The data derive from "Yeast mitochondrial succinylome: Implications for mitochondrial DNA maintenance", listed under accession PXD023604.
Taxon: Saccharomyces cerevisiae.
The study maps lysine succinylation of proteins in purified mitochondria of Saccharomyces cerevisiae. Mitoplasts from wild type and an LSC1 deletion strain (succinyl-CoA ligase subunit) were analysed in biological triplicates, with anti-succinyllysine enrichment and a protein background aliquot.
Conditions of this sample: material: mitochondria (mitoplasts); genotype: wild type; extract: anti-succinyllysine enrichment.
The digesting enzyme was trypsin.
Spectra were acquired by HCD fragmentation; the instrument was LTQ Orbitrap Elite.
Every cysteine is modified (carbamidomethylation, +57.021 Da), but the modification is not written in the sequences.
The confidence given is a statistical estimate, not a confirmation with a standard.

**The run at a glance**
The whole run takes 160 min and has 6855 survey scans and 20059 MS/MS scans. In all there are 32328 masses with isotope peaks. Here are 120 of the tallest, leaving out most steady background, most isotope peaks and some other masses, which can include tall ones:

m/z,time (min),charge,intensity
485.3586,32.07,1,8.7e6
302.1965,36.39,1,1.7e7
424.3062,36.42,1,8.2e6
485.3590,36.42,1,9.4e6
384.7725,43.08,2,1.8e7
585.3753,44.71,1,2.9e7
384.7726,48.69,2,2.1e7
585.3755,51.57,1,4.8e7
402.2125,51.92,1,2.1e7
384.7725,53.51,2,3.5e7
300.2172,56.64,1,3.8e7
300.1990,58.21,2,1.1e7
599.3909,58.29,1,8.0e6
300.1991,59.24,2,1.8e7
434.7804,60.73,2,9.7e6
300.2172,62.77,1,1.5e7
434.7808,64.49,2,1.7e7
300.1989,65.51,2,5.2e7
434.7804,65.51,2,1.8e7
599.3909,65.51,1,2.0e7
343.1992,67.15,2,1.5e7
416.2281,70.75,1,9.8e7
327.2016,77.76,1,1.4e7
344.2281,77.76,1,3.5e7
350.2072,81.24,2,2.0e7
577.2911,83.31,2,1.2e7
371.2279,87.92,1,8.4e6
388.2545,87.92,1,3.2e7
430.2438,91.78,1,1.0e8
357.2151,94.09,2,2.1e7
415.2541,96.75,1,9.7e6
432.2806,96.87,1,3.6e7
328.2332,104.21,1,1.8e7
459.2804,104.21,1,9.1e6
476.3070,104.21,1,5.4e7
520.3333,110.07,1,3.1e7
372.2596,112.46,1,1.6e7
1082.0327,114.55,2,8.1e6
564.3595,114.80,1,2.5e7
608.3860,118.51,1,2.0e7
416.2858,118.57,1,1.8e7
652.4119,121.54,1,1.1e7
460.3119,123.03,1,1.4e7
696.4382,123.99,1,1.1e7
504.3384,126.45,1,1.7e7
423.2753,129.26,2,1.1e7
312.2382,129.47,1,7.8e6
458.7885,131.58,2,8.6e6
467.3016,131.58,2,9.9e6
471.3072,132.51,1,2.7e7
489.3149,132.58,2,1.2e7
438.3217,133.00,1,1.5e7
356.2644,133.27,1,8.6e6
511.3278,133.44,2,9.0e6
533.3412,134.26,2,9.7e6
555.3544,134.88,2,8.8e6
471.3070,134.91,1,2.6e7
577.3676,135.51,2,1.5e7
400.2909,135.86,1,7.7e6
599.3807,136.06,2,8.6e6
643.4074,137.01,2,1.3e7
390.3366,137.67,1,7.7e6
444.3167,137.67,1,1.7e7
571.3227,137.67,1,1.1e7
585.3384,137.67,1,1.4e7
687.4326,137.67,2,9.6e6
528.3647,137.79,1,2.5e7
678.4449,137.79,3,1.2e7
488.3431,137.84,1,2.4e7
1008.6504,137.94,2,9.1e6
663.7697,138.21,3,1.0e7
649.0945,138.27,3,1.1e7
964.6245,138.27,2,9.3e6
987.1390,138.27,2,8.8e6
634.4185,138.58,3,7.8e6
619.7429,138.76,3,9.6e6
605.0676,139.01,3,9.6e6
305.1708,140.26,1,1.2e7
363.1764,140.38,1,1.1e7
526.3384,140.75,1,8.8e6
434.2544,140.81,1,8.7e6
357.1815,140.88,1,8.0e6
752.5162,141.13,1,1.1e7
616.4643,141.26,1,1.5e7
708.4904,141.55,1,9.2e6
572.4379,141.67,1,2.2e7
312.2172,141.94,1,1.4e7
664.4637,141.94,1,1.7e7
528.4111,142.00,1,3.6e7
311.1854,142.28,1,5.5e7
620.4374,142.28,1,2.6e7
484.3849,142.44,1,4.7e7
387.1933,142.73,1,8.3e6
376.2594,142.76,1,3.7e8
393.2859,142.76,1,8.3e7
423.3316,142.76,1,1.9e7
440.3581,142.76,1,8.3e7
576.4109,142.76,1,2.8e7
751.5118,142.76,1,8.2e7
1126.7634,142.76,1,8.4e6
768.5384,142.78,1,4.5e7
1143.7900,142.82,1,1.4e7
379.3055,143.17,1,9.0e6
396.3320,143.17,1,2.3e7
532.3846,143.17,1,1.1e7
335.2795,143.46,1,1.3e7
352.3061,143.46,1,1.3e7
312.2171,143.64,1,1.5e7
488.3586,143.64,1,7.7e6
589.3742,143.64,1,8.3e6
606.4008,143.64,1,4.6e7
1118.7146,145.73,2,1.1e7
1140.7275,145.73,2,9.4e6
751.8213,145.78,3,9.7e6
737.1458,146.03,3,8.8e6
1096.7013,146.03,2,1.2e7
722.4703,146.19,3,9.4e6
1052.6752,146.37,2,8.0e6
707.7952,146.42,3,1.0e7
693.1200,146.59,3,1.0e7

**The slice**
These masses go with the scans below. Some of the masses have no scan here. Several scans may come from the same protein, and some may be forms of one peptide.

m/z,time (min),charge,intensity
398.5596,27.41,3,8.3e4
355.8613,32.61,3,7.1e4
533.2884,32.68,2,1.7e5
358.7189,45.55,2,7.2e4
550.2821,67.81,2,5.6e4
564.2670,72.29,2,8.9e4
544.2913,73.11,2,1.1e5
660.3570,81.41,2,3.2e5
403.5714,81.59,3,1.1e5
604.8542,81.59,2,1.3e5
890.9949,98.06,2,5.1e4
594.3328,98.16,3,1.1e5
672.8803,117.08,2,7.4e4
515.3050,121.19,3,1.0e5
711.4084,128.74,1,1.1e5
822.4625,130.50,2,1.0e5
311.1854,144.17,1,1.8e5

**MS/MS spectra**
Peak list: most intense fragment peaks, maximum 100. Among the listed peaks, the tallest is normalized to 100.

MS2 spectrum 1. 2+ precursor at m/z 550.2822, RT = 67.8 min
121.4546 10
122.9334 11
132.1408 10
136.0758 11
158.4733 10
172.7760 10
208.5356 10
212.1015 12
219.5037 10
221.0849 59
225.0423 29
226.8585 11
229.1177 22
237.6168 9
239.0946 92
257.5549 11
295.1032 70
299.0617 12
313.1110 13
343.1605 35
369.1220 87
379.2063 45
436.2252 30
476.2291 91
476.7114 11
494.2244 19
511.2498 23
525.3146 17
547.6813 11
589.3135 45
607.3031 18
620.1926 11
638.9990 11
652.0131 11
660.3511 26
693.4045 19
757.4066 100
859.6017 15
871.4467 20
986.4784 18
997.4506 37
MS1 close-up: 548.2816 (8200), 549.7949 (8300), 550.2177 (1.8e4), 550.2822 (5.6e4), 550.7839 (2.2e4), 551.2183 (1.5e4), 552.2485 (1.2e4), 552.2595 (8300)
Call: LDNPAIGPM(ox)R
Match probability: 0.99
From: Heme A synthase COX15 (COX15, P40086)
Ion assignments: {"y7": 757.4066, "y4": 476.2291, "y7 2+": 379.2063, "y5": 589.3135, "b3": 343.1605, "y8 2+": 436.2252, "y6": 660.3511, "b5": 511.2498, "b2": 229.1177, "y8": 871.4467, "y7-CH4SO": 693.4045, "b5-NH3": 494.2244, "y9": 986.4784, "b6-NH3": 607.3031, "y5-CH4SO": 525.3146, "internal NP": 212.1015}

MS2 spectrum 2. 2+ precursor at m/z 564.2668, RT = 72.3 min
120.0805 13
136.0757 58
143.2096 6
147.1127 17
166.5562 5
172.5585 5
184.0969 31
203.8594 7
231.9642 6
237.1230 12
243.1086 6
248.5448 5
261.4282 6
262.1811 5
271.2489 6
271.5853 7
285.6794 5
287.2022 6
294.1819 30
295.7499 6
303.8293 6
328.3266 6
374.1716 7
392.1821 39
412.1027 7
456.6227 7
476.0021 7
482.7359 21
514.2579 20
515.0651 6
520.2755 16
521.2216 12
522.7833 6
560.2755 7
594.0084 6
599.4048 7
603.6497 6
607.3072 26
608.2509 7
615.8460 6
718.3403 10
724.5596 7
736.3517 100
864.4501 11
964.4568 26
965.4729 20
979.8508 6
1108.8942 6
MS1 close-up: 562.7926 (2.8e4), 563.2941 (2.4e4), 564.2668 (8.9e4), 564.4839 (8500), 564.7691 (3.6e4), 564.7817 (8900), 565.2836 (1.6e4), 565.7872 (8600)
Call: YK(succ)ESPEFK
Match probability: 0.99
From: Heme A synthase COX15 (COX15, P40086)
Ion assignments: {"y6": 736.3517, "imm. Y": 136.0757, "b2": 392.1821, "y2": 294.1819, "y7": 964.4568, "y5": 607.3072, "y7 2+": 482.7359, "y1": 147.1127, "y4": 520.2755, "imm. F": 120.0805, "b3": 521.2216, "y6-H2O": 718.3403, "b4": 608.2509, "b2-H2O": 374.1716}

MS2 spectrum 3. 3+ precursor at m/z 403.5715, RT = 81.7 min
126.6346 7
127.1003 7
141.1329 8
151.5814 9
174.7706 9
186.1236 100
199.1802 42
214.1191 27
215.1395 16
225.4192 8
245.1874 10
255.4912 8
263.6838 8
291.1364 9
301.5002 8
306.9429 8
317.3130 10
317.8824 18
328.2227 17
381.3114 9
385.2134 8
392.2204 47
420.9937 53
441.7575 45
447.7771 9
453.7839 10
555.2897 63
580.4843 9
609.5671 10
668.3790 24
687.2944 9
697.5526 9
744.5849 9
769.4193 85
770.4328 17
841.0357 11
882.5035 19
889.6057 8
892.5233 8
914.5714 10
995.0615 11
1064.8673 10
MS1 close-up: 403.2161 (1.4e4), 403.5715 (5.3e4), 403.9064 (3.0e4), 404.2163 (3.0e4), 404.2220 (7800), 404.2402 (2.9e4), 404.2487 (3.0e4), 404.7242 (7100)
Call: NVIITLPHSSK
Match probability: 0.99
From: Heme A synthase COX15 (COX15, P40086)
Ion assignments: {"a2": 186.1236, "y7": 769.4193, "y5": 555.2897, "y8 2+": 441.7575, "b2": 214.1191, "y6": 668.3790, "y8": 882.5035, "internal IIT": 328.2227, "internal IT": 215.1395, "y7 2+": 385.2134}

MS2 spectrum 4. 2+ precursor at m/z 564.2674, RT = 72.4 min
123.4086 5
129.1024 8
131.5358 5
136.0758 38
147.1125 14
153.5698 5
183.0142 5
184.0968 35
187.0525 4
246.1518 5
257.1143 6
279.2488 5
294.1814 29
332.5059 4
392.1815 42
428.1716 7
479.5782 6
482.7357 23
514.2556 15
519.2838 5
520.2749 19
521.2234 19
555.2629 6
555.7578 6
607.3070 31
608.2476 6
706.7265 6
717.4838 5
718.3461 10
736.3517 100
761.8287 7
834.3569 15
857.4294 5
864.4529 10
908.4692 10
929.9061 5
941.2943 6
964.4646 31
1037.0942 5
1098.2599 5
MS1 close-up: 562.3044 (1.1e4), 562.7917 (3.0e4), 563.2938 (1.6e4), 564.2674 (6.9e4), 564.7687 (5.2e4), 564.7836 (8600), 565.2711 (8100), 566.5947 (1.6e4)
Same precursor as scan 2 and at about the same time. Recurring here: scan 2's b4, y1, y2, y4, y5, y6, y7 and y7 2+.
Call: YK(succ)ESPEFK
Match probability: 0.99
From: Heme A synthase COX15 (COX15, P40086)
Ion assignments: {"y6": 736.3517, "b2": 392.1815, "imm. Y": 136.0758, "y7": 964.4646, "y5": 607.3070, "y2": 294.1814, "y7 2+": 482.7357, "y4": 520.2749, "b3": 521.2234, "b6": 834.3569, "y1": 147.1125, "y6-H2O": 718.3461, "y1-H2O": 129.1024, "p-H2O 2+": 555.2629, "b4": 608.2476, "p-NH3 2+": 555.7578}

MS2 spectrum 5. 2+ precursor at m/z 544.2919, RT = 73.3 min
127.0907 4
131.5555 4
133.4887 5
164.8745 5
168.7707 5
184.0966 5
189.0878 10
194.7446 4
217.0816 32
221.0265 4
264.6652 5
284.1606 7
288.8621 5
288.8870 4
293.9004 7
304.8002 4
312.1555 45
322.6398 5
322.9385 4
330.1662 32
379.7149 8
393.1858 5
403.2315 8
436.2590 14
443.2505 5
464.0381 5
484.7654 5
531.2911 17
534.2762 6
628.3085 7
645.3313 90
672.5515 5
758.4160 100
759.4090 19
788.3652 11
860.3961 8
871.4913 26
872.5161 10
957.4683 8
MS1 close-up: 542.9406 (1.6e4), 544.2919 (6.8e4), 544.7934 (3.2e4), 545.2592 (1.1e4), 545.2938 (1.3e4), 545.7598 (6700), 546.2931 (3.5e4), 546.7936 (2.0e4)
Call: SEILQDVQR
Match probability: 0.90
From: Signal peptidase complex subunit 1 (SPC1, P46965)
Ion assignments: {"y6": 758.4160, "y5": 645.3313, "b3-H2O": 312.1555, "b3": 330.1662, "b2": 217.0816, "y7": 871.4913, "y7 2+": 436.2590, "a2": 189.0878, "y6 2+": 379.7149, "y5-NH3": 628.3085, "b4": 443.2505}

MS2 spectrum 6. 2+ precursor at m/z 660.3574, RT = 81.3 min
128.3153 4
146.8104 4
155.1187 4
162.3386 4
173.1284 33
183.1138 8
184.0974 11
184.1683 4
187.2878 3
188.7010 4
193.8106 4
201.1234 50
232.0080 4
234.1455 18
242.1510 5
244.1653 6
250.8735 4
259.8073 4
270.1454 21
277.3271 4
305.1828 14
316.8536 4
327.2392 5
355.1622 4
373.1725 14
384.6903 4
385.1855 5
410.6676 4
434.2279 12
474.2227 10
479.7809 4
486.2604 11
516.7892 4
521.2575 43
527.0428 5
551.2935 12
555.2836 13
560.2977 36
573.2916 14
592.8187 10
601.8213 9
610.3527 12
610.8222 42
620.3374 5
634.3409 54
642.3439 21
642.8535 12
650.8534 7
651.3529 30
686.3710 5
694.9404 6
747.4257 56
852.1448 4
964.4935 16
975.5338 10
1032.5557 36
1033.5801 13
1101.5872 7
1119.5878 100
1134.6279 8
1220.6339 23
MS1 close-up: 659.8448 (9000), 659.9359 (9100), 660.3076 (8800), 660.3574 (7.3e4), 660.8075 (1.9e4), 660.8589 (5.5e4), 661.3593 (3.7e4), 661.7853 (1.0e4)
Call: VTSGK(succ)ILSEASK
Match probability: 0.99
From: Heme A synthase COX15 (COX15, P40086)
Ion assignments: {"y10": 1119.5878, "y7": 747.4257, "y6": 634.3409, "b2": 201.1234, "y5": 521.2575, "y11 2+": 610.8222, "y9": 1032.5557, "y10 2+": 560.2977, "a2": 173.1284, "p-H2O 2+": 651.3529, "y11": 1220.6339, "b3-H2O": 270.1454, "y2": 234.1455, "internal SGK(succ)": 373.1725, "b5": 573.2916, "y3": 305.1828, "b5-H2O": 555.2836, "y10-H2O 2+": 551.2935, "y4": 434.2279, "internal TSGK(succ)": 474.2227, "y8": 975.5338, "y11-H2O 2+": 601.8213, "b2-H2O": 183.1138, "y10-H2O": 1101.5872, "b6": 686.3710, "y9 2+": 516.7892, "internal SGK(succ)-H2O": 355.1622}

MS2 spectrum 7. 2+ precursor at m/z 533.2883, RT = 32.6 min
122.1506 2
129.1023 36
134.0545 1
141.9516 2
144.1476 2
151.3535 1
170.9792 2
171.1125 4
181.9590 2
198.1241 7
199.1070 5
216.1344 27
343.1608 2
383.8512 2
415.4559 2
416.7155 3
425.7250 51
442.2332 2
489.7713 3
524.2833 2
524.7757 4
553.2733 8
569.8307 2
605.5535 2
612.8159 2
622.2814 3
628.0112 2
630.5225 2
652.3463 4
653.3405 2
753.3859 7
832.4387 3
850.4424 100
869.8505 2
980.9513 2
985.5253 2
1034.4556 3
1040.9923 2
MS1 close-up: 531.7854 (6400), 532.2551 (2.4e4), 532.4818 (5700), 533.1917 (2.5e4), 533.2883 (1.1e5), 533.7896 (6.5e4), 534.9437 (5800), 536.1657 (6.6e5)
Call: SKPTVSQYR
Match probability: 0.99
From: Heme A synthase COX15 (COX15, P40086)
Ion assignments: {"y7": 850.4424, "y7 2+": 425.7250, "b2": 216.1344, "y4": 553.2733, "b2-H2O": 198.1241, "y6": 753.3859, "b2-NH3": 199.1070, "y5": 652.3463, "p-NH3 2+": 524.7757, "y8 2+": 489.7713, "y7-H2O 2+": 416.7155, "y7-H2O": 832.4387, "p-H2O 2+": 524.2833}

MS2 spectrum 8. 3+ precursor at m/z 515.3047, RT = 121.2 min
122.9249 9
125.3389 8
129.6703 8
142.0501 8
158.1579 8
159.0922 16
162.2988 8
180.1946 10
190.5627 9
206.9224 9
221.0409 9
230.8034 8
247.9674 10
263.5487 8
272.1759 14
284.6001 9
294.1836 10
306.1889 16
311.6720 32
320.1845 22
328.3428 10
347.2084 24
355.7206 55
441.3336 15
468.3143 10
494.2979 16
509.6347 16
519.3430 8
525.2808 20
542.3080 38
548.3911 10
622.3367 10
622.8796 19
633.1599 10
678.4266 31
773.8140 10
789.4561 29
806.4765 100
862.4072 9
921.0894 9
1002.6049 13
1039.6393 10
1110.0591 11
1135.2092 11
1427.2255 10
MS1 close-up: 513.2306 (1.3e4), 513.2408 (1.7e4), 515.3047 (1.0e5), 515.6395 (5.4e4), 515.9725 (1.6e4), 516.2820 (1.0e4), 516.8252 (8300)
Call: WIKNPVQAISLFK
Match probability: 0.99
From: Heme A synthase COX15 (COX15, P40086)
Ion assignments: {"y7": 806.4765, "b4": 542.3080, "b5-NH3 2+": 311.6720, "y6": 678.4266, "y7-NH3": 789.4561, "b5 2+": 320.1845, "b4-NH3": 525.2808, "y11 2+": 622.8796, "imm. W": 159.0922, "y4": 494.2979, "p-NH3 3+": 509.6347, "a2": 272.1759, "y9": 1002.6049, "b5-NH3": 622.3367, "y2": 294.1836}

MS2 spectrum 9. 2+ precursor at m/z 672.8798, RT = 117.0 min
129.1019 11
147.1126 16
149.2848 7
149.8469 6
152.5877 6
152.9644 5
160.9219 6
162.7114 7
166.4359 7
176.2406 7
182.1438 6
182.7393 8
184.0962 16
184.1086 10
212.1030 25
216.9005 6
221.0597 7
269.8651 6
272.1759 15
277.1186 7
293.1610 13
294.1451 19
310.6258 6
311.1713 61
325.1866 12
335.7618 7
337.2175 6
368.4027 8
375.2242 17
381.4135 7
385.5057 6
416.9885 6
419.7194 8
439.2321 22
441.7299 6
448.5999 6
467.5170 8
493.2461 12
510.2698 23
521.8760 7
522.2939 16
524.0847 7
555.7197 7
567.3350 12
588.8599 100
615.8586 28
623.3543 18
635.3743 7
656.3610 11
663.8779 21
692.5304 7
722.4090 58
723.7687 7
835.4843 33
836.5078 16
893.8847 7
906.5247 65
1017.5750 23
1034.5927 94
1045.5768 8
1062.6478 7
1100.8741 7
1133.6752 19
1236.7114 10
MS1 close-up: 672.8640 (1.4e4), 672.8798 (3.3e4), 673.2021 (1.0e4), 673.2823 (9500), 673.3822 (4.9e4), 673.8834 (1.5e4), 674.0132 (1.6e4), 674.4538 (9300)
Call: NPVQAISLFK(succ)K
Match probability: 0.95
From: Heme A synthase COX15 (COX15, P40086)
Ion assignments: {"y8": 1034.5927, "y7": 906.5247, "b3": 311.1713, "y5": 722.4090, "y6": 835.4843, "y10 2+": 615.8586, "b2": 212.1030, "y8-NH3": 1017.5750, "b5": 510.2698, "b4": 439.2321, "p-H2O 2+": 663.8779, "b3-NH3": 294.1451, "y9": 1133.6752, "b6": 623.3543, "y2": 375.2242, "y1": 147.1126, "y3": 522.2939, "b3-H2O": 293.1610, "b5-NH3": 493.2461, "internal PVQ": 325.1866, "y9 2+": 567.3350, "y1-H2O": 129.1019, "a2": 184.1086, "y4": 635.3743}

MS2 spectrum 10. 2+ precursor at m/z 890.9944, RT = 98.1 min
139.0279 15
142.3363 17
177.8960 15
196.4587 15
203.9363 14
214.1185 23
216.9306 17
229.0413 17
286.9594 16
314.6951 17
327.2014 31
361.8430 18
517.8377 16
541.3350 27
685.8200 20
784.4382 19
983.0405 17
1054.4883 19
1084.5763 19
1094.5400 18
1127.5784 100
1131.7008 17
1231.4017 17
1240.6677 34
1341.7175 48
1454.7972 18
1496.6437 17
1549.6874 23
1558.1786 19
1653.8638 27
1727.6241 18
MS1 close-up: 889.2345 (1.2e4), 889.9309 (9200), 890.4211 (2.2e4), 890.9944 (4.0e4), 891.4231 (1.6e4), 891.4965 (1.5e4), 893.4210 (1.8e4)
Relative to scan 3, this peptide measures about 572.28 Da heavier. The peaks in common include that scan's b2. Shifted by that mass: scan 3's y5 to 1127.5784 (y10 here), y6 to 1240.6677 (y11 here), y7 to 1341.7175 (y12 here), y8 to 1454.7972 (y13 here).
Call: NVIITLPHSSK(succ)VTSGK
Match probability: 0.70
Next best: NVIITLPHSSKVTSGK(succ) (0.20)
From: Heme A synthase COX15 (COX15, P40086)
Ion assignments, assuming the first: {"y10": 1127.5784, "y12": 1341.7175, "y11": 1240.6677, "b3": 327.2014, "b5": 541.3350, "b2": 214.1185, "y14 2+": 784.4382, "y13": 1454.7972}

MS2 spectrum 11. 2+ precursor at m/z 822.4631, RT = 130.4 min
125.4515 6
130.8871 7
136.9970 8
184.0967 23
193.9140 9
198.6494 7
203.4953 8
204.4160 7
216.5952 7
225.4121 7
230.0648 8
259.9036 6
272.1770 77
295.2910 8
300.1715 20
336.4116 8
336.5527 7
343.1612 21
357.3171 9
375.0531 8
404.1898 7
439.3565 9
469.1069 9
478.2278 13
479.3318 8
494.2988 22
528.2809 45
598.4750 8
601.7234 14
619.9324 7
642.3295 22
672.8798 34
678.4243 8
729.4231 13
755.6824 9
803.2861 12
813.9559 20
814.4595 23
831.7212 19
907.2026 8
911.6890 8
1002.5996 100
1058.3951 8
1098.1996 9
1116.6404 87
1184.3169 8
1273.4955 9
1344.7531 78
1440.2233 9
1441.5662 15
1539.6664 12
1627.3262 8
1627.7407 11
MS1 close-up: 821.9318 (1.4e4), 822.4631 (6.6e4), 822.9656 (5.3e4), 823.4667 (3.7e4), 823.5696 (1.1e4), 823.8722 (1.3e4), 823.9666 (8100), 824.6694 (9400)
Compared with scan 8, this peptide measures about 100.02 Da heavier. The peaks in common include scan 8's y4, y6 and y9. Moved by the same mass, divided by the ion's charge: scan 8's b4 to 642.3295, y11 2+ to 672.8798.
Call: WIK(succ)NPVQAISLFK
Match probability: 0.99
From: Heme A synthase COX15 (COX15, P40086)
Ion assignments: {"y9": 1002.5996, "y10": 1116.6404, "y11": 1344.7531, "a2": 272.1770, "b3": 528.2809, "y11 2+": 672.8798, "p-NH3 2+ 13C": 814.4595, "y4": 494.2988, "b4": 642.3295, "internal K(succ)N": 343.1612, "p-NH3 2+": 813.9559, "b2": 300.1715, "y12 2+": 729.4231, "y6": 678.4243}

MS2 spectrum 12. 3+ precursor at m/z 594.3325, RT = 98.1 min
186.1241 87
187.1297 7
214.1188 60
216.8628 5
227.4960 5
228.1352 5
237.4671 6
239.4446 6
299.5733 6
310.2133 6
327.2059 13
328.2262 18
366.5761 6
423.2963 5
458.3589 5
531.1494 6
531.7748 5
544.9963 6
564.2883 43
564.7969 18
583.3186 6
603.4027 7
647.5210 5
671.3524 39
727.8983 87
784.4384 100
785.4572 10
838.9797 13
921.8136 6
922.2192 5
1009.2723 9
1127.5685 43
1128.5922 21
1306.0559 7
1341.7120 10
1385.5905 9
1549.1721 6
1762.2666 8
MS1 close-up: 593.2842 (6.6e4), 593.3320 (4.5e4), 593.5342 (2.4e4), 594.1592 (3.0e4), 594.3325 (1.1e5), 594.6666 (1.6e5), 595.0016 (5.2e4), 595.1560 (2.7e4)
Compared with scan 3, the neutral mass is about 572.28 Da heavier. The peaks in common include scan 3's b2. Moved by the same mass, divided by the ion's charge: that scan's y5 to 1127.5685 (y10 here), y7 to 1341.7120 (y12 here), y7 2+ to 671.3524 (y12 2+ here), y8 2+ to 727.8983 (y13 2+ here).
Call: NVIITLPHSSK(succ)VTSGK
Match probability: 0.80
Next best: NVIITLPHSSKVTSGK(succ) (0.10)
From: Heme A synthase COX15 (COX15, P40086)
Ion assignments, assuming the first: {"y14 2+": 784.4384, "y13 2+": 727.8983, "a2": 186.1241, "b2": 214.1188, "y10": 1127.5685, "y10 2+": 564.2883, "y12 2+": 671.3524, "internal IIT": 328.2262, "b3": 327.2059, "y12": 1341.7120, "a2 13C": 187.1297, "internal IIT-H2O": 310.2133}

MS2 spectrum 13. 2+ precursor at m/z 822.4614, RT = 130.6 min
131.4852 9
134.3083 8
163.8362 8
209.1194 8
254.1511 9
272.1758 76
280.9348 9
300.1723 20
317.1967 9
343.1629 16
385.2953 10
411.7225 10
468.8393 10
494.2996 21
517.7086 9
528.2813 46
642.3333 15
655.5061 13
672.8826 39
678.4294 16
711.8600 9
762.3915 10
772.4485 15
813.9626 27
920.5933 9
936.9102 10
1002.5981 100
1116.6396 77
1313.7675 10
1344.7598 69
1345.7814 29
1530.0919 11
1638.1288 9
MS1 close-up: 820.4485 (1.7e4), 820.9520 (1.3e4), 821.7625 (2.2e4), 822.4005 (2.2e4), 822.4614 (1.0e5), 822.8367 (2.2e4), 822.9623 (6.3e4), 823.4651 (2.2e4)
The same precursor as scan 11 and at about the same time. Recurring here: that scan's b3, b4, y4, y6, y9, y10, y11 and y11 2+.
Call: WIK(succ)NPVQAISLFK
Match probability: 0.90
From: Heme A synthase COX15 (COX15, P40086)
Ion assignments: {"y9": 1002.5981, "y10": 1116.6396, "a2": 272.1758, "y11": 1344.7598, "b3": 528.2813, "y11 2+": 672.8826, "p-NH3 2+": 813.9626, "y4": 494.2996, "b2": 300.1723, "y6": 678.4294, "internal K(succ)N": 343.1629, "b4": 642.3333}

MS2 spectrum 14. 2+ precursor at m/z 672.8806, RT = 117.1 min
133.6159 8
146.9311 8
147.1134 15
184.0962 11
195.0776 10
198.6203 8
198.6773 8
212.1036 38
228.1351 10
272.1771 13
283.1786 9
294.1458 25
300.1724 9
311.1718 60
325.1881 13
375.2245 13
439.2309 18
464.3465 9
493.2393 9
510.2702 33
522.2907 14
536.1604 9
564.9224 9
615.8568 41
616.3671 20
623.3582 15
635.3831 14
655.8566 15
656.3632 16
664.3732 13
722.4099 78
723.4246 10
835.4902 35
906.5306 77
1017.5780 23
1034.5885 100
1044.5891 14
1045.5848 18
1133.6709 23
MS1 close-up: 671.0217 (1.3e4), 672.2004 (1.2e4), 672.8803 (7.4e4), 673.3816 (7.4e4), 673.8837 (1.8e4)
Same precursor as scan 9 and at about the same time. Shared peaks include scan 9's y3, y4, y5, y6, y7, y8, y9 and y10 2+.
Call: NPVQAISLFK(succ)K
Match probability: 0.95
From: Heme A synthase COX15 (COX15, P40086)
Ion assignments: {"y8": 1034.5885, "y5": 722.4099, "y7": 906.5306, "b3": 311.1718, "y10 2+": 615.8568, "b2": 212.1036, "y6": 835.4902, "b5": 510.2702, "b3-NH3": 294.1458, "y9": 1133.6709, "b4": 439.2309, "y1": 147.1134, "b6": 623.3582, "y4": 635.3831, "y3": 522.2907, "p-NH3 2+": 664.3732, "internal PVQ": 325.1881, "y2": 375.2245, "b2-NH3": 195.0776, "internal VQ": 228.1351, "b5-NH3": 493.2393, "a3": 283.1786}

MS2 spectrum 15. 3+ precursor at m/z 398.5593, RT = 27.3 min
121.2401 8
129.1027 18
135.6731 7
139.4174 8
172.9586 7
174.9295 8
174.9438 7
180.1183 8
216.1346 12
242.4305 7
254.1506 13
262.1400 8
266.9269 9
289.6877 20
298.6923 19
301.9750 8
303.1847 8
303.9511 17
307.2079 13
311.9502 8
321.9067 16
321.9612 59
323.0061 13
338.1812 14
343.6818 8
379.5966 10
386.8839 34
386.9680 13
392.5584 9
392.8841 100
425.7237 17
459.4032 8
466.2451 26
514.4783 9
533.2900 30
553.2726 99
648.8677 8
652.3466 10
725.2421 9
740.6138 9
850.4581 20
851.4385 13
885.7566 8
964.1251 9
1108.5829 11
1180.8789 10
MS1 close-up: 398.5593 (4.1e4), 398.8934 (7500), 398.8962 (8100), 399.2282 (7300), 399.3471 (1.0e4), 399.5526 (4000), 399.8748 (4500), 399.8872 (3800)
Compared with scan 7, the neutral mass is about 128.09 Da heavier. Recurring here: that scan's y4, y5, y7 and y7 2+.
Call: KSKPTVSQYR
Match probability: 0.99
From: Heme A synthase COX15 (COX15, P40086)
Ion assignments: {"p-NH3 3+": 392.8841, "y4": 553.2726, "y9 2+": 533.2900, "y3": 466.2451, "y7": 850.4581, "y7 2+": 425.7237, "y2": 338.1812, "b2": 216.1346, "y5": 652.3466, "p-H2O 3+": 392.5584}

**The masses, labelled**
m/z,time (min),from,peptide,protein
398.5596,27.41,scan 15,KSKPTVSQYR,COX15
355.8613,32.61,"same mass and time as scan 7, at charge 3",SKPTVSQYR,COX15
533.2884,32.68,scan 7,SKPTVSQYR,COX15
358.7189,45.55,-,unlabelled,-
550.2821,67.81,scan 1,LDNPAIGPM(ox)R,COX15
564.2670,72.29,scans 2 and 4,YK(succ)ESPEFK,COX15
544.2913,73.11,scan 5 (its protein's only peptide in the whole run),SEILQDVQR,SPC1 (rests on one peptide)
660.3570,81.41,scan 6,VTSGK(succ)ILSEASK,COX15
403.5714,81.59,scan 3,NVIITLPHSSK,COX15
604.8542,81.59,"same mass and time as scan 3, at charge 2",NVIITLPHSSK,COX15
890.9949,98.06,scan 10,NVIITLPHSSK(succ)VTSGK (site uncertain),COX15
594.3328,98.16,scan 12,NVIITLPHSSK(succ)VTSGK (site uncertain),COX15
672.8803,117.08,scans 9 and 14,NPVQAISLFK(succ)K,COX15
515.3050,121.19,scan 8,WIKNPVQAISLFK,COX15
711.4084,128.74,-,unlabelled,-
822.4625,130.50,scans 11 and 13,WIK(succ)NPVQAISLFK,COX15
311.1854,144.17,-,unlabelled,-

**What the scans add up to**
- Scans 1, 2, 3, 4, 6, 7, 8, 9, 10, 11, 12, 13, 14 and 15: 9 peptides of Heme A synthase COX15 (COX15, P40086). These scans cover residues 141-148, 232-241, 269-292 and 458-480 of its 486 residues.